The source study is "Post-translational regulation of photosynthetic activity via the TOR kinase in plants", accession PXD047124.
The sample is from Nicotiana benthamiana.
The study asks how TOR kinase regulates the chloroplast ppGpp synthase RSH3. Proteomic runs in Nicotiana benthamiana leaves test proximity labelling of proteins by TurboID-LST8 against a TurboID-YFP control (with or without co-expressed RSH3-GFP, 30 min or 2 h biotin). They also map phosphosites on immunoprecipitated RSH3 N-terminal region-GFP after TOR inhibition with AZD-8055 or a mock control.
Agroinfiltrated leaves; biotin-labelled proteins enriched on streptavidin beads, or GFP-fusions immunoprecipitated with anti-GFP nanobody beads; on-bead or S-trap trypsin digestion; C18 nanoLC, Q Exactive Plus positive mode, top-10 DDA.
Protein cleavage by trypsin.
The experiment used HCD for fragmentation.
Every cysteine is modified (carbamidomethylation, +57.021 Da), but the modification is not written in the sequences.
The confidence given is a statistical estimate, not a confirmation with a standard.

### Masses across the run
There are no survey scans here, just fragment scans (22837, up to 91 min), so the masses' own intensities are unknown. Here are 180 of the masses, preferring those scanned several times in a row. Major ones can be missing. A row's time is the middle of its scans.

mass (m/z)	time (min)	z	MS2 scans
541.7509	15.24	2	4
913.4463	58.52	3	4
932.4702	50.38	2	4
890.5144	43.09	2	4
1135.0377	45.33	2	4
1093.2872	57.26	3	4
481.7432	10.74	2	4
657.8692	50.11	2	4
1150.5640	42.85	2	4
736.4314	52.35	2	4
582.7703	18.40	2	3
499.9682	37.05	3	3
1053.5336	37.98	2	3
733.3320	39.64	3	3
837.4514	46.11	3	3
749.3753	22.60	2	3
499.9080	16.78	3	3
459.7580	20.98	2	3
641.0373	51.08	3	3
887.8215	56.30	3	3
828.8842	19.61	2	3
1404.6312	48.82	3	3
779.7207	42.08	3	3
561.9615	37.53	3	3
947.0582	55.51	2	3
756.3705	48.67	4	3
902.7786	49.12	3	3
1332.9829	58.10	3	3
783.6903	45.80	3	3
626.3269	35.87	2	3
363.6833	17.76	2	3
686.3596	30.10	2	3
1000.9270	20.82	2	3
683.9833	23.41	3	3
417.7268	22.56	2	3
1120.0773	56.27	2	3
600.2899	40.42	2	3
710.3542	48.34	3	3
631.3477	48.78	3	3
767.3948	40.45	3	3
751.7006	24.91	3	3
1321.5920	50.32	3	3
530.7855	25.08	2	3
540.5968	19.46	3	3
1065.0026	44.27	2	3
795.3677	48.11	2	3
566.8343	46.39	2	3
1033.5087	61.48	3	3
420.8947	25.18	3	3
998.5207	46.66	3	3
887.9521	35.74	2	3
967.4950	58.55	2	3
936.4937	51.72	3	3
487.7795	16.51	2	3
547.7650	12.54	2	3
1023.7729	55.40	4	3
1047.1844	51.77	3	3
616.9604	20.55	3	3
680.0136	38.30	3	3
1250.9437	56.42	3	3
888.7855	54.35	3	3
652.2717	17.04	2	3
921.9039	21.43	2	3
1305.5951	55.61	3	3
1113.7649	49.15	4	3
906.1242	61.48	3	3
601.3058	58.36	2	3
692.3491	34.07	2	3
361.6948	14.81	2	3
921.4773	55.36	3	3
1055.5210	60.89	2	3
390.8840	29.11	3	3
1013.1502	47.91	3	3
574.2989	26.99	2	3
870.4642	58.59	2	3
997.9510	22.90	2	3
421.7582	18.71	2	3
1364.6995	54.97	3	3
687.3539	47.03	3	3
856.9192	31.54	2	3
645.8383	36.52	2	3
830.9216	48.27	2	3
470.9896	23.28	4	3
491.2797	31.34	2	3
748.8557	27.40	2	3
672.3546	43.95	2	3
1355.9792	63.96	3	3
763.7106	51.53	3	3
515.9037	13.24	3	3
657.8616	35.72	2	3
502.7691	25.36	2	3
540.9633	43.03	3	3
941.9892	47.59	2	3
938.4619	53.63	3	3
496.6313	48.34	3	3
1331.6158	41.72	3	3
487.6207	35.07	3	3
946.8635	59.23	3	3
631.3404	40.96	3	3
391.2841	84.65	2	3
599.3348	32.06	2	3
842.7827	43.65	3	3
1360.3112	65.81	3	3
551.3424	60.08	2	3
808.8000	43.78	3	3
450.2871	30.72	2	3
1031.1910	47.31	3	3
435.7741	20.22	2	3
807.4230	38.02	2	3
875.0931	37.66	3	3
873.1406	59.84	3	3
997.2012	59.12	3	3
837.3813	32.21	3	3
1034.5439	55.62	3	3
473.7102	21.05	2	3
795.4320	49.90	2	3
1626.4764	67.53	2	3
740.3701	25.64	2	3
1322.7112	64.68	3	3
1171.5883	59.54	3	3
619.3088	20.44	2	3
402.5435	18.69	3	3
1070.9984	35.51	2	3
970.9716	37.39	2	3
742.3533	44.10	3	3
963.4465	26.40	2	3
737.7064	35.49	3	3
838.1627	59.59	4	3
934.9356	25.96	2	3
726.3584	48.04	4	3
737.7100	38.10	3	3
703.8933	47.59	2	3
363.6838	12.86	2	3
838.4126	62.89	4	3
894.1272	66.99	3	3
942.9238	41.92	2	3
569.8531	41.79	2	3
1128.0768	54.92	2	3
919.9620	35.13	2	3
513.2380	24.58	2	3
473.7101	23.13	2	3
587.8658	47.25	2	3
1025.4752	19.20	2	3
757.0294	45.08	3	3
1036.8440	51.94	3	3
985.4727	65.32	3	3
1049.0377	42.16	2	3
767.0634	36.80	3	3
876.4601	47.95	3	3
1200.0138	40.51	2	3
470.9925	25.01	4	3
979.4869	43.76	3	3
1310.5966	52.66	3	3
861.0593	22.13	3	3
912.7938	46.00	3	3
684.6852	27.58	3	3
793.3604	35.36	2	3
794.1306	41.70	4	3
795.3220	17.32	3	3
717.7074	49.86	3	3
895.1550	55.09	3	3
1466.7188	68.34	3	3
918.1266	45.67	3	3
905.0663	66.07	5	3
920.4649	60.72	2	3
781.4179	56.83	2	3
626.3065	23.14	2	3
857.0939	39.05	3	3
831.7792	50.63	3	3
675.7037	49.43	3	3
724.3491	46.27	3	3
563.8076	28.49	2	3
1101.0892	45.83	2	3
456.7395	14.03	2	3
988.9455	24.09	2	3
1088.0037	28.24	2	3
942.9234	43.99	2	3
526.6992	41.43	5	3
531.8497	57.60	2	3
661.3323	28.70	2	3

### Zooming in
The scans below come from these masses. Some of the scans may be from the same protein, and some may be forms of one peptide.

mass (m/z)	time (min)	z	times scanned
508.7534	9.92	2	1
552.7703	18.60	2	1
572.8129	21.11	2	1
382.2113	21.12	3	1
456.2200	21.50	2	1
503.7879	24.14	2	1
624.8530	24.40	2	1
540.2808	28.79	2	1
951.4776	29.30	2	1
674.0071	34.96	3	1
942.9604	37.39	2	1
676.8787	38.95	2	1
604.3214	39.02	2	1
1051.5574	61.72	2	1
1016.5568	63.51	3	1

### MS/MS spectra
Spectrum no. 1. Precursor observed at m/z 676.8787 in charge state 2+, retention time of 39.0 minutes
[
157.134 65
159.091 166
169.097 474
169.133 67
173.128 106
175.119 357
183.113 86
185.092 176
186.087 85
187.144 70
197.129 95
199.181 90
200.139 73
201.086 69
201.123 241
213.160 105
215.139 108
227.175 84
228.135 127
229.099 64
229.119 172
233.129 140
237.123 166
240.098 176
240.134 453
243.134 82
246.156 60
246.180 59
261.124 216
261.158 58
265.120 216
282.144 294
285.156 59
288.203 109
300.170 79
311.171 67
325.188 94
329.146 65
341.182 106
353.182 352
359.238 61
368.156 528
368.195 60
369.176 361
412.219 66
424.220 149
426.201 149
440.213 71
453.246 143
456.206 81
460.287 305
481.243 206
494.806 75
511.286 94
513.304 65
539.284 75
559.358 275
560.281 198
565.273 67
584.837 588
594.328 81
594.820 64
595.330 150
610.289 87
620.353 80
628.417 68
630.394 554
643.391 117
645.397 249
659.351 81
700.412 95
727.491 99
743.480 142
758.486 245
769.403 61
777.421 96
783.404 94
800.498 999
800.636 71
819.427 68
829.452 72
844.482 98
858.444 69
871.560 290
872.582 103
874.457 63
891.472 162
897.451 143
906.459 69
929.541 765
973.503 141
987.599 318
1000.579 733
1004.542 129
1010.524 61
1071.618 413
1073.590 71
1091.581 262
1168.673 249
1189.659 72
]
Likeliest peptide: (+42.01)-AAPAAEGLAVTALR
Estimated probability: 99%
Assigned peaks: 175.119 = y(1), 185.092 = b(2), 240.134 = int. APA, 282.144 = b(3), 288.203 = y(2), 311.171 = int. APAA, 325.188 = a(4), 329.146 = int. AAEG, 353.182 = b(4), 359.238 = y(3), 369.176 = int. PAAE, 424.220 = b(5), 426.201 = int. PAAEG, 460.287 = y(4), 539.284 = int. PAAEGL, 559.358 = y(5), 584.837 = y(12)^2+, 610.289 = b(7), 620.353 = y(13)^2+, 630.394 = y(6), 743.480 = y(7), 800.498 = y(8), 929.541 = y(9), 1000.579 = y(10), 1071.618 = y(11), 1168.673 = y(12)
Likely also present: YPSLNVLENFR (2+, m/z 676.35): 261.124 = b(2), 565.273 = y(4), 777.421 = y(6), 891.472 = y(7), 1091.581 = y(9)

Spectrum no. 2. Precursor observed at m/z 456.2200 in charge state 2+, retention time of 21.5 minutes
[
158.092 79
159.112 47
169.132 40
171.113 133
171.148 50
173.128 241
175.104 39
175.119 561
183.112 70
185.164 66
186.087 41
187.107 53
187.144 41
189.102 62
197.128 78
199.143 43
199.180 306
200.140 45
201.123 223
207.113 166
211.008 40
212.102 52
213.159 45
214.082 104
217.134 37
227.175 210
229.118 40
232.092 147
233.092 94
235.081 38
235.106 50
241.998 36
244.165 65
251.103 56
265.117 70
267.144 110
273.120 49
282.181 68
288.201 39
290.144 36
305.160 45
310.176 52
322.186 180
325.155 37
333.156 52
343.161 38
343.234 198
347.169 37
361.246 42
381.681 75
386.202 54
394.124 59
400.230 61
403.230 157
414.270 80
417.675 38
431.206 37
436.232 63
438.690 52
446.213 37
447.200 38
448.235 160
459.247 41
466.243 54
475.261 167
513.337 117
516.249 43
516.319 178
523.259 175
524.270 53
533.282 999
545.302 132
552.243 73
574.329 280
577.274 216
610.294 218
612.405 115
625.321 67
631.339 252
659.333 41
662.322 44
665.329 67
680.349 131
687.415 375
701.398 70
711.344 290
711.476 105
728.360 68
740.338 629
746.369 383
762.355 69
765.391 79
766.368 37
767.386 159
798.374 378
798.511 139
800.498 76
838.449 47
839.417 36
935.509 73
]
Likeliest peptide: SGSFPNFR
Estimated probability: 90%
Assigned peaks: 158.092 = y(1)-NH3, 175.119 = y(1), 214.082 = b(3)-H2O, 232.092 = b(3), 267.144 = y(4)^2+, 305.160 = y(2)-NH3, 322.186 = y(2), 436.232 = y(3), 533.282 = y(4), 680.349 = y(5), 767.386 = y(6)

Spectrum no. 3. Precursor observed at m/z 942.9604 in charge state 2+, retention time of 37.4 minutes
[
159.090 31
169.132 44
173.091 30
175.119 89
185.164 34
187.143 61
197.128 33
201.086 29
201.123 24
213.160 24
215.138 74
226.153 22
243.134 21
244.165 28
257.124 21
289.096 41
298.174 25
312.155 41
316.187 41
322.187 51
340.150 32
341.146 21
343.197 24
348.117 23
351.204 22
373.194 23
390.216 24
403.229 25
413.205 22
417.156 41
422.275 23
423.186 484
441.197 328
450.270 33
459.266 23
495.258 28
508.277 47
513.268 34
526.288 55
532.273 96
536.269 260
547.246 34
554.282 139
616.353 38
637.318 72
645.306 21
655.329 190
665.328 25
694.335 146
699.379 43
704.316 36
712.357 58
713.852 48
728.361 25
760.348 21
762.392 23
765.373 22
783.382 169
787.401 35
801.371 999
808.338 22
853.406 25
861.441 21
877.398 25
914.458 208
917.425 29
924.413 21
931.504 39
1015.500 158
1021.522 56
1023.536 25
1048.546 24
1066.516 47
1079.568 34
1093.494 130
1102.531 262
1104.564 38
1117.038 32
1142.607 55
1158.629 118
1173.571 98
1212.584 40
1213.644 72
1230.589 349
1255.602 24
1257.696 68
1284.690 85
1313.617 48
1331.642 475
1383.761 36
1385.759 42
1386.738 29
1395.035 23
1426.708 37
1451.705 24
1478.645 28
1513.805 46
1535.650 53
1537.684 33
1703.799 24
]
Likeliest peptide: (-17.03)-QDITITGASTLPGDEVER
Estimated probability: 99%
Assigned peaks: 175.119 = y(1), 187.143 = int. IT-CO, 197.128 = int. IT-H2O, 215.138 = int. IT, 298.174 = int. TIT-H2O, 312.155 = a(3), 316.187 = int. TIT, 340.150 = b(3), 343.197 = int. ITGA, 403.229 = y(3), 413.205 = a(4), 423.186 = b(4)-H2O, 441.197 = b(4), 526.288 = a(5), 532.273 = y(4), 536.269 = b(5)-H2O, 554.282 = b(5), 637.318 = b(6)-H2O, 655.329 = b(6), 694.335 = b(7)-H2O, 704.316 = y(6), 712.357 = b(7), 713.852 = y(14)-H2O^2+, 765.373 = b(8)-H2O, 783.382 = b(8), 801.371 = y(7), 914.458 = y(8), 1015.500 = y(9), 1102.531 = y(10), 1173.571 = y(11), 1212.584 = y(12)-H2O, 1230.589 = y(12), 1313.617 = y(13)-H2O, 1331.642 = y(13), 1426.708 = y(14)-H2O

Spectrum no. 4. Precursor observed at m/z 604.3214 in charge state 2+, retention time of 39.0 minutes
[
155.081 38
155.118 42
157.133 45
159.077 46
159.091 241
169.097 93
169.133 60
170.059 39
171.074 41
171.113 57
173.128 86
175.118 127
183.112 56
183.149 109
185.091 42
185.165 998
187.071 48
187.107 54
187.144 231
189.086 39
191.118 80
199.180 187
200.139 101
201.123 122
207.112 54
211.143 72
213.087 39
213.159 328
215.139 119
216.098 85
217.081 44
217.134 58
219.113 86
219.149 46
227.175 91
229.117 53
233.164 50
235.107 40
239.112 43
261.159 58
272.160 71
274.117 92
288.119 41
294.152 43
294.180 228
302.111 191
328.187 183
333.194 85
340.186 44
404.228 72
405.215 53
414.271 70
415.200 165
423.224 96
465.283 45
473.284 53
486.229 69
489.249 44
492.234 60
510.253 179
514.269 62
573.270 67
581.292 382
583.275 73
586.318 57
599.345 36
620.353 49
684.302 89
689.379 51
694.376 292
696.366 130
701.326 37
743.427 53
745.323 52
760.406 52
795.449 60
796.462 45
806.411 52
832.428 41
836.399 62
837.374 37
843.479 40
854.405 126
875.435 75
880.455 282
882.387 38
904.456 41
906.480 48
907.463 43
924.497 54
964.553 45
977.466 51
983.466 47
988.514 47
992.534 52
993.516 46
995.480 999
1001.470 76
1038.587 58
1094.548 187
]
Likeliest peptide: no confident match

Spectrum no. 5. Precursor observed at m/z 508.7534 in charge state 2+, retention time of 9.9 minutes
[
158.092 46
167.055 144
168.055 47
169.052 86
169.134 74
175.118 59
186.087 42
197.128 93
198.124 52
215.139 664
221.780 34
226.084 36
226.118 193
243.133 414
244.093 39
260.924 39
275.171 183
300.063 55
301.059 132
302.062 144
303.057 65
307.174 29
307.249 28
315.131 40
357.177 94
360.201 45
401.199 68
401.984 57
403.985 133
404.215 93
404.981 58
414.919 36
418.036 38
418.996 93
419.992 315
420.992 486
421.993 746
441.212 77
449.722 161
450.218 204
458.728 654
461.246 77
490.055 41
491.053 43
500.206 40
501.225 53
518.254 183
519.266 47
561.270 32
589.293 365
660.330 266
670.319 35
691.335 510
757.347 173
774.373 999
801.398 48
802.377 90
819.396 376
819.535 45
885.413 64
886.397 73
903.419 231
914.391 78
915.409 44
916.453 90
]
Likeliest peptide: IENVEQER
Estimated probability: 98%
Assigned peaks: 158.092 = y(1)-NH3, 175.118 = y(1), 215.139 = a(2), 243.133 = b(2), 357.177 = b(3), 660.330 = y(5), 757.347 = y(6)-NH3, 774.373 = y(6), 885.413 = y(7)-H2O, 886.397 = y(7)-NH3, 903.419 = y(7)

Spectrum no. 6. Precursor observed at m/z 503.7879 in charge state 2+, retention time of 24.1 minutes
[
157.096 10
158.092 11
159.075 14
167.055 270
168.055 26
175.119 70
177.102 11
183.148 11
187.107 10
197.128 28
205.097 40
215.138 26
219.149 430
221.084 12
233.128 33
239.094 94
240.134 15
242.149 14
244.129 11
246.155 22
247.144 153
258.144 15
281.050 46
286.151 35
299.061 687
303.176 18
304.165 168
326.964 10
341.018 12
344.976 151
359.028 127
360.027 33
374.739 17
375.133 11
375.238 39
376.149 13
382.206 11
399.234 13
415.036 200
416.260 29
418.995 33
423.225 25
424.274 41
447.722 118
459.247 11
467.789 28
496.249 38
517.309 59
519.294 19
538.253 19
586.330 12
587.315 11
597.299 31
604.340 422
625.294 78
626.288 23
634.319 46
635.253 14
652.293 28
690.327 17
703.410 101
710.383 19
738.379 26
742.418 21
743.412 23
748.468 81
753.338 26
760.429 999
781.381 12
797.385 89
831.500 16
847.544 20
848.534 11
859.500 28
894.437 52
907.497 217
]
Likeliest peptide: VFGVSTLQR
Estimated probability: 99%
Assigned peaks: 157.096 = int. GV, 158.092 = y(1)-NH3, 175.119 = y(1), 177.102 = int. FG-CO, 187.107 = int. VS, 197.128 = int. TL-H2O, 205.097 = int. FG, 215.138 = int. TL, 219.149 = a(2), 242.149 = int. LQ, 244.129 = int. GVS, 247.144 = b(2), 286.151 = b(3)-H2O, 303.176 = y(2), 304.165 = b(3), 399.234 = y(3)-NH3, 416.260 = y(3), 517.309 = y(4), 586.330 = y(5)-H2O, 587.315 = y(5)-NH3, 604.340 = y(5), 703.410 = y(6), 742.418 = y(7)-H2O, 760.429 = y(7), 907.497 = y(8)

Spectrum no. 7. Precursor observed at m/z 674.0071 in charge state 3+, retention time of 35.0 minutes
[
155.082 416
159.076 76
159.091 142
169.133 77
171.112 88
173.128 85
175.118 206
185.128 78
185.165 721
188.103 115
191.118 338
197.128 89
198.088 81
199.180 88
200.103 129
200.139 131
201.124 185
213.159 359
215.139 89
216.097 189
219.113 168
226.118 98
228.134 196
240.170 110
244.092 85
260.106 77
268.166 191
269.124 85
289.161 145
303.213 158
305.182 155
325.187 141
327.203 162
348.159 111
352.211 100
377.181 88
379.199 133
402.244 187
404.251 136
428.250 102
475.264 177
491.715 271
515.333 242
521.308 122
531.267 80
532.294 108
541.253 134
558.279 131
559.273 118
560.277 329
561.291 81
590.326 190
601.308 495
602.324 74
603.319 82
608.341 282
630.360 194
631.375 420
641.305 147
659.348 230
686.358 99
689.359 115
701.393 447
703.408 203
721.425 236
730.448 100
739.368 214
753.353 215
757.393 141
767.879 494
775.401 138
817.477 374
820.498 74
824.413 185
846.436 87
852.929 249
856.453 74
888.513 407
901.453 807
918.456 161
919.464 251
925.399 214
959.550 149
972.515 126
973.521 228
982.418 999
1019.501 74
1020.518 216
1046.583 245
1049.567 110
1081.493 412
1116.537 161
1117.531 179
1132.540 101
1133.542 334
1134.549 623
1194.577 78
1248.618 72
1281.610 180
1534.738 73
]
Likeliest peptide: FAPGIGPVSLVGGDYDGDRK
Estimated probability: 75%
Assigned peaks: 191.118 = a(2), 219.113 = b(2), 226.118 = int. APG, 228.134 = int. GIG, 268.166 = int. PGI, 303.213 = y(2), 325.187 = int. PGIG, 327.203 = int. LVGG, 377.181 = y(6)^2+, 475.264 = y(4), 491.715 = y(9)^2+, 521.308 = int. PGIGPV, 541.253 = y(10)^2+, 601.308 = y(18)^3+, 641.305 = y(12)^2+, 739.368 = y(14)^2+, 753.353 = y(6), 767.879 = y(15)^2+, 824.413 = y(16)^2+, 852.929 = y(17)^2+, 901.453 = y(18)^2+, 925.399 = y(8), 982.418 = y(9), 1081.493 = y(10), 1194.577 = y(11), 1281.610 = y(12), 1534.738 = y(15)

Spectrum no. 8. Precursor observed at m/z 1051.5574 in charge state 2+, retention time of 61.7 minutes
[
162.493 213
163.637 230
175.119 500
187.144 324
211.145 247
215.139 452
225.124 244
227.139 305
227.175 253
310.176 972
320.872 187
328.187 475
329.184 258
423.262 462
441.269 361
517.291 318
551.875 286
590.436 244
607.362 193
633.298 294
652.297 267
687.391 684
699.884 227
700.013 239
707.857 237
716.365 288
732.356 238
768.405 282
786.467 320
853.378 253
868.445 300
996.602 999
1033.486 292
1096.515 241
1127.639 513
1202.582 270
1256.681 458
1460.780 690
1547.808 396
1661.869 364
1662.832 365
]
Likeliest peptide: no confident match

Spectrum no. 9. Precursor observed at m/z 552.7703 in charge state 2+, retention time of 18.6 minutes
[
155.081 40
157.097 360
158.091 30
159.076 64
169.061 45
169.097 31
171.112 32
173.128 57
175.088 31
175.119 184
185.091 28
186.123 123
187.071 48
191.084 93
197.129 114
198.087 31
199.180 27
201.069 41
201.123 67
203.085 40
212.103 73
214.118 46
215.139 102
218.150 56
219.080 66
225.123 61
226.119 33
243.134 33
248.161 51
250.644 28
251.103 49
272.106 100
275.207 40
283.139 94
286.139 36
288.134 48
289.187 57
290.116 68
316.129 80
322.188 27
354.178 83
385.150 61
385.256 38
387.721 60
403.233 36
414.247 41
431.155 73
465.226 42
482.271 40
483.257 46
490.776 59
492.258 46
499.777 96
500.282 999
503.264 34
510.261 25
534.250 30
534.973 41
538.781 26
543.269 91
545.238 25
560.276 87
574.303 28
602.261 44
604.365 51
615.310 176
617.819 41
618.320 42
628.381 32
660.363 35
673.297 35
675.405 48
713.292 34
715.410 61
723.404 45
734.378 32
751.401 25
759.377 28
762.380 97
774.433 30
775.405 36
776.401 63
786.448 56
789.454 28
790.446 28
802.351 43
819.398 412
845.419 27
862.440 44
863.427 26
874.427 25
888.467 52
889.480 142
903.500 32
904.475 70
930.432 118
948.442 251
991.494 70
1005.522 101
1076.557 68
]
Likeliest peptide: GVEGFDPNAAK
Estimated probability: 99%
Assigned peaks: 157.097 = b(2), 201.123 = y(2)-NH3, 218.150 = y(2), 250.644 = y(5)^2+, 283.139 = int. PNA, 286.139 = b(3), 289.187 = y(3), 354.178 = int. PNAA, 403.233 = y(4), 483.257 = y(5)-NH3, 500.282 = y(5), 615.310 = y(6), 762.380 = y(7), 819.398 = y(8), 930.432 = y(9)-H2O, 948.442 = y(9)

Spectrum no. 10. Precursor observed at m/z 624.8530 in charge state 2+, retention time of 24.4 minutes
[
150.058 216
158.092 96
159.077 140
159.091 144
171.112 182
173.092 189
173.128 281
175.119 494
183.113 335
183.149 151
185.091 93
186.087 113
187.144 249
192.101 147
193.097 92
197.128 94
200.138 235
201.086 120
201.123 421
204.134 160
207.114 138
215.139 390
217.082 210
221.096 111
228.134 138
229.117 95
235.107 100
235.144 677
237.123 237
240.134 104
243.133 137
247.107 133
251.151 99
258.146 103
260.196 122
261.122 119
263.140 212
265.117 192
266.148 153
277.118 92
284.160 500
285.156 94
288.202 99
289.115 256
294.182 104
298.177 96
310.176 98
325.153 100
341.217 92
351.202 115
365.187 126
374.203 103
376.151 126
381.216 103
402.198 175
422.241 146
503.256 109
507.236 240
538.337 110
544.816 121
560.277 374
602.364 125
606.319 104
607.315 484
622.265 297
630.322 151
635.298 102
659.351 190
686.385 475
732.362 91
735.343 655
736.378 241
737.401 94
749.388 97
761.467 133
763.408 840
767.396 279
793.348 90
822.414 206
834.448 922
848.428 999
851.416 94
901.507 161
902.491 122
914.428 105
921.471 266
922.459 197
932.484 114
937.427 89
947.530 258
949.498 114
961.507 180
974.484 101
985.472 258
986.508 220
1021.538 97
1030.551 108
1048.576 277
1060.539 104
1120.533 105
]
Likeliest peptide: VTTLAGVGQAGFK
Estimated probability: 99%
Assigned peaks: 173.128 = a(2), 183.113 = b(2)-H2O, 201.123 = b(2), 228.134 = int. AGV, 284.160 = b(3)-H2O, 285.156 = int. VGQ, 294.182 = y(2), 341.217 = int. LAGV, 351.202 = y(3), 422.241 = y(4), 607.315 = y(6), 763.408 = y(8), 834.448 = y(9), 947.530 = y(10), 1048.576 = y(11)

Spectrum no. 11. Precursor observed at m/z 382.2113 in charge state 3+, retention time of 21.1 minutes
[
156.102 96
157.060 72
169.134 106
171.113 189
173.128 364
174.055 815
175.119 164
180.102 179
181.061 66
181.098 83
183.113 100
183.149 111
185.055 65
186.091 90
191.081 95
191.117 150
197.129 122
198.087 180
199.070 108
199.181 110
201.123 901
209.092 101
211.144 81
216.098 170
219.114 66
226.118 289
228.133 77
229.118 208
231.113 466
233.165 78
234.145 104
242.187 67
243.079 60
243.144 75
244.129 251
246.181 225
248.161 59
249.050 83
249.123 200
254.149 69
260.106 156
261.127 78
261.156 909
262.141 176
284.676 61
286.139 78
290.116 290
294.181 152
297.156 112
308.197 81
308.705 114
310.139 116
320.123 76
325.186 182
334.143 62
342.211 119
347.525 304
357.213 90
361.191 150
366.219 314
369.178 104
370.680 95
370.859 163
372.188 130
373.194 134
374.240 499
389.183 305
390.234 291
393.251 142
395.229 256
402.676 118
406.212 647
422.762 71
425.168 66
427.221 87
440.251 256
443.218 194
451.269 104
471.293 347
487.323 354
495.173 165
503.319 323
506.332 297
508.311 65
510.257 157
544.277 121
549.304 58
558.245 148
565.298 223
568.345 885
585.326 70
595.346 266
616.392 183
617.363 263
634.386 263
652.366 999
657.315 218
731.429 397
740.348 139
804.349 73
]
Likeliest peptide: NEGIDLLKDK
Estimated probability: 90%
Assigned peaks: 216.098 = a(2), 244.129 = y(2)-H2O, 262.141 = y(2), 308.705 = y(5)^2+, 357.213 = y(6)-H2O^2+, 366.219 = y(6)^2+, 390.234 = y(3), 422.762 = y(7)^2+, 451.269 = y(8)^2+, 503.319 = y(4), 616.392 = y(5), 731.429 = y(6)
Likely also present: DIIM(+15.99)VDHMR (3+, m/z 382.52): 175.119 = y(1), 229.118 = b(2), 443.218 = y(3), 558.245 = y(4), 657.315 = y(5), 804.349 = y(6)

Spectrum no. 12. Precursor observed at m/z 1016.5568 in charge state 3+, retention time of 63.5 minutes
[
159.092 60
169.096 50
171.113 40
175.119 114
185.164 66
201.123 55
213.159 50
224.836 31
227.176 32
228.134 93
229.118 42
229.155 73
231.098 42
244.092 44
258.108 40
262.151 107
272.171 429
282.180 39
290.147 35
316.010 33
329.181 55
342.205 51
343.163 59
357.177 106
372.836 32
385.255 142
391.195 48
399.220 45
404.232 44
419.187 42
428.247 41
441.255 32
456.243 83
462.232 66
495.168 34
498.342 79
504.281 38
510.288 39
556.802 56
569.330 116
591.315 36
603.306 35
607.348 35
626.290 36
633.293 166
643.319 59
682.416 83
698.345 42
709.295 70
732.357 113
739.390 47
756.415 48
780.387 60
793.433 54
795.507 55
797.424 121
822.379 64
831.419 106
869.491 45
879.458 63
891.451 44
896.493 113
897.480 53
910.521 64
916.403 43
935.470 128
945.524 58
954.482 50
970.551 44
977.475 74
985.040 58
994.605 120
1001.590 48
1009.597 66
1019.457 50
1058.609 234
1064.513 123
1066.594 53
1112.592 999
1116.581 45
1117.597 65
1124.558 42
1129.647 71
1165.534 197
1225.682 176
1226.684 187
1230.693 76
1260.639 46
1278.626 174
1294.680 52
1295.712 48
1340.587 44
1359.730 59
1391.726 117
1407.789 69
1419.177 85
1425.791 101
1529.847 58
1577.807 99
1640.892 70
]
Likeliest peptide: LDQVNQVVGIDLLSQSLLPAIVELAEDR
Estimated probability: 99%
Assigned peaks: 175.119 = y(1), 201.123 = a(2), 229.118 = b(2), 282.180 = int. LPA, 290.147 = y(2), 329.181 = a(3), 357.177 = b(3), 399.220 = int. GIDL, 419.187 = y(3), 428.247 = a(4), 456.243 = b(4), 556.802 = y(10)^2+, 603.306 = y(5), 698.345 = b(6), 732.357 = y(6), 780.387 = b(7)-NH3, 797.424 = b(7), 831.419 = y(7), 879.458 = b(8)-NH3, 896.493 = b(8), 1066.594 = b(10), 1112.592 = y(10), 1117.597 = y(21)-NH3^2+, 1225.682 = y(11), 1226.684 = y(11) iso1, 1230.693 = y(23)-H2O^2+, 1294.680 = b(12), 1407.789 = b(13), 1425.791 = y(13), 1640.892 = y(15)
Likely also present: VQDLLLLDVTPLSLGLETAGGVM(+15.99)TVLIPR (3+, m/z 1017.24): 228.134 = b(2), 272.171 = y(2), 343.163 = b(3), 385.255 = y(3), 498.342 = y(4), 569.330 = b(5), 682.416 = b(6), 910.521 = b(8), 1009.597 = b(9), 1058.609 = y(10), 1359.730 = y(13)

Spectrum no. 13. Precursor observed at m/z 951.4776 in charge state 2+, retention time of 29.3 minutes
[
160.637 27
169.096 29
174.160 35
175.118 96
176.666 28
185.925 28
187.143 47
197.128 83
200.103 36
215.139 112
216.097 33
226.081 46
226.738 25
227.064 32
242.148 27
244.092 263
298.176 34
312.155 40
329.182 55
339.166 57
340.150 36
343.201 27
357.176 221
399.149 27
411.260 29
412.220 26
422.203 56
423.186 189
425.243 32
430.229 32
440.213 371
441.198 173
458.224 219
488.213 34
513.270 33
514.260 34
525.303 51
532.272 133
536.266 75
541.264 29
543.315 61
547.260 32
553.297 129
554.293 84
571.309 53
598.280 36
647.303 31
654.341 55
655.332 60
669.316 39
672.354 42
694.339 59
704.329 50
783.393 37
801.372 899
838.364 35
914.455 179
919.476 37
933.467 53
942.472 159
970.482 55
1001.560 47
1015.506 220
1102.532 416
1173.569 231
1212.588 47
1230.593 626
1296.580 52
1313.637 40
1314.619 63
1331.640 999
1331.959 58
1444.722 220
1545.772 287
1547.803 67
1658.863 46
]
Compared with scan 3, the neutral mass is about 17.03 Da heavier. Recurring here: scan 3's y(4), y(7), y(8), y(9), y(10), y(11), y(12) and y(13). Moved by the same mass: that scan's b(3) to 357.176, b(4) to 458.224, b(5) to 571.309, b(6) to 672.354.
Likeliest peptide: QDITITGASTLPGDEVER
Estimated probability: 99%
Assigned peaks: 175.118 = y(1), 187.143 = int. IT-CO, 197.128 = int. IT-H2O, 215.139 = int. IT, 216.097 = a(2), 226.081 = b(2)-H2O, 227.064 = b(2)-NH3, 244.092 = b(2), 329.182 = a(3), 339.166 = b(3)-H2O, 340.150 = b(3)-NH3, 357.176 = b(3), 399.149 = int. PGDE, 430.229 = a(4), 440.213 = b(4)-H2O, 441.198 = b(4)-NH3, 458.224 = b(4), 514.260 = y(4)-H2O, 532.272 = y(4), 543.315 = a(5), 553.297 = b(5)-H2O, 571.309 = b(5), 647.303 = y(5), 654.341 = b(6)-H2O, 655.332 = b(6)-NH3, 672.354 = b(6), 783.393 = b(8)-NH3, 801.372 = y(7), 914.455 = y(8), 942.472 = precursor-H2O^2+, 970.482 = b(10)-H2O, 1015.506 = y(9), 1102.532 = y(10), 1173.569 = y(11), 1212.588 = y(12)-H2O, 1230.593 = y(12), 1313.637 = y(13)-H2O, 1314.619 = y(13)-NH3, 1331.640 = y(13), 1444.722 = y(14), 1545.772 = y(15), 1658.863 = y(16)

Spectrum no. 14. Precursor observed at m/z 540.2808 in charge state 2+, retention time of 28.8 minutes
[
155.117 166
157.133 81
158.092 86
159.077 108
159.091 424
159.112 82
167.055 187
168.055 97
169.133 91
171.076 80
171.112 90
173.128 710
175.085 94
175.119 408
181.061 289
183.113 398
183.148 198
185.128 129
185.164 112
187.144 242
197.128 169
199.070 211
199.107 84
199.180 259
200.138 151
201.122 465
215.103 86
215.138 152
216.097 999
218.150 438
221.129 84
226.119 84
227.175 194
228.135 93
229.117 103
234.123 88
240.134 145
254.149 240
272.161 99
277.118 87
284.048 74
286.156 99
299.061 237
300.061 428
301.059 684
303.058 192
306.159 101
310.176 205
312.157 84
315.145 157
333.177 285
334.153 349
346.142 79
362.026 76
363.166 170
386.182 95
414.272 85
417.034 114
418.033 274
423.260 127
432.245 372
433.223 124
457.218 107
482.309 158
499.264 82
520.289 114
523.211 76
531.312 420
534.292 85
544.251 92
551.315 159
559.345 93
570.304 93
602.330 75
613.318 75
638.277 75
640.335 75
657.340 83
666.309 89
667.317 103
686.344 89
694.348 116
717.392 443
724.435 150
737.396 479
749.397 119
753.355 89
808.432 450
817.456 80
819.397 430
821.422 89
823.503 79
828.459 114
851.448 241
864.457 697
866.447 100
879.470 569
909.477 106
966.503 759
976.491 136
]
Likeliest peptide: SQFWVVDAK
Estimated probability: 99%
Assigned peaks: 159.091 = imm W, 199.070 = b(2)-NH3, 200.138 = y(2)-H2O, 201.122 = y(2)-NH3, 216.097 = b(2), 218.150 = y(2), 333.177 = y(3), 346.142 = b(3)-NH3, 363.166 = b(3), 432.245 = y(4), 433.223 = int. FWV, 531.312 = y(5), 717.392 = y(6), 864.457 = y(7)
Likely also present: LSAAWQLYK (2+, m/z 540.30): 272.161 = b(3), 310.176 = y(2), 423.260 = y(3), 551.315 = y(4), 737.396 = y(5), 808.432 = y(6), 879.470 = y(7), 966.503 = y(8)

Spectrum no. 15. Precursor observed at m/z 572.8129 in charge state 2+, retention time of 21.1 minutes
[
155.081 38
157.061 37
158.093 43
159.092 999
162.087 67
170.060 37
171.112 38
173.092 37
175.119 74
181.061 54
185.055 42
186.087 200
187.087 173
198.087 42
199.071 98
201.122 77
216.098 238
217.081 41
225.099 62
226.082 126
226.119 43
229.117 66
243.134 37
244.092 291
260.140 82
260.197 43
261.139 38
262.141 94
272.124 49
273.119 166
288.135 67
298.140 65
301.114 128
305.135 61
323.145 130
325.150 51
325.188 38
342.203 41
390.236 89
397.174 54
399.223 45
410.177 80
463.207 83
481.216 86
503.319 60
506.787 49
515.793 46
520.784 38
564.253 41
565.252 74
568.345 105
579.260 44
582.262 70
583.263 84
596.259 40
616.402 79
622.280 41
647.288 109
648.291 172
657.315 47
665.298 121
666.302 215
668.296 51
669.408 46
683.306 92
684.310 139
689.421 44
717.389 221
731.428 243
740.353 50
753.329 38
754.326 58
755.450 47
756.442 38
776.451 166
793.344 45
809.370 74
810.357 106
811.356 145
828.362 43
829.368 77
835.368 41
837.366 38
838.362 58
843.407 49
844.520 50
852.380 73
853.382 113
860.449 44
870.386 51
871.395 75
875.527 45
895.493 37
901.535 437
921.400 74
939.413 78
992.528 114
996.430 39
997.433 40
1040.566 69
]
The same neutral mass as scan 11, in a different charge state and at about the same time. The peaks in common include scan 11's y(2), y(3), y(4), y(5) and y(6).
Likeliest peptide: NEGIDLLKDK
Estimated probability: 99%
Assigned peaks: 216.098 = a(2), 226.082 = b(2)-H2O, 244.092 = b(2), 262.141 = y(2), 273.119 = a(3), 301.114 = b(3), 342.203 = int. IDL, 390.236 = y(3), 397.174 = b(4)-NH3, 399.223 = int. GIDL, 503.319 = y(4), 506.787 = y(9)-H2O^2+, 515.793 = y(9)^2+, 616.402 = y(5), 731.428 = y(6), 844.520 = y(7), 901.535 = y(8)

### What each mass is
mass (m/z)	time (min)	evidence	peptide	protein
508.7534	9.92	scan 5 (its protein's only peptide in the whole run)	IENVEQER	Uncharacterized protein LOC104215471 (A0A1U7VNW3) (rests on one peptide)
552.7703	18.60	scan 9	GVEGFDPNAAK	NHL repeat-containing protein 2 (A0A1S3YFK6)
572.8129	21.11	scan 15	NEGIDLLKDK	Stromal 70 kDa heat shock-related protein, chloroplastic (A0A1U7W8V2)
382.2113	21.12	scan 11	NEGIDLLKDK	Stromal 70 kDa heat shock-related protein, chloroplastic (A0A1U7W8V2)
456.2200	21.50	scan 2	SGSFPNFR	Protein TIC 62, chloroplastic (A0A1U7WAS8)
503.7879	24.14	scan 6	VFGVSTLQR	Plasma membrane ATPase (A0A1U7Y217)
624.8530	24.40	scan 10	VTTLAGVGQAGFK	NHL repeat-containing protein 2 (A0A1S3YFK6)
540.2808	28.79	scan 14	SQFWVVDAK	NAD-dependent malic enzyme, mitochondrial (A0AC58UJE0)
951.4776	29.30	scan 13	QDITITGASTLPGDEVER	Stromal 70 kDa heat shock-related protein, chloroplastic (A0A1U7W8V2)
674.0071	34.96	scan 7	FAPGIGPVSLVGGDYDGDRK (uncertain)	-
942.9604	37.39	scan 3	(-17.03)-QDITITGASTLPGDEVER	Stromal 70 kDa heat shock-related protein, chloroplastic (A0A1U7W8V2)
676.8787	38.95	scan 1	(+42.01)-AAPAAEGLAVTALR	Pyridoxal phosphate homeostasis protein (A0A1U7VJH9)
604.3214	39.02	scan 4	unknown	-
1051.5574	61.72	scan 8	unknown	-
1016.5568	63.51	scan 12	LDQVNQVVGIDLLSQSLLPAIVELAEDR	PP2Aa-2

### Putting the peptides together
- Scans 3, 11, 13 and 15: 2 peptides of Stromal 70 kDa heat shock-related protein, chloroplastic (LOC104225008, A0A1U7W8V2, Nicotiana sylvestris). These scans cover residues 307-316 and 557-574 of its 706 residues.
- Scans 9 and 10: 2 peptides of NHL repeat-containing protein 2 (LOC107775778, A0A1S3YFK6, Nicotiana tabacum). These scans cover residues 132-142 and 863-875 of its 1080 residues.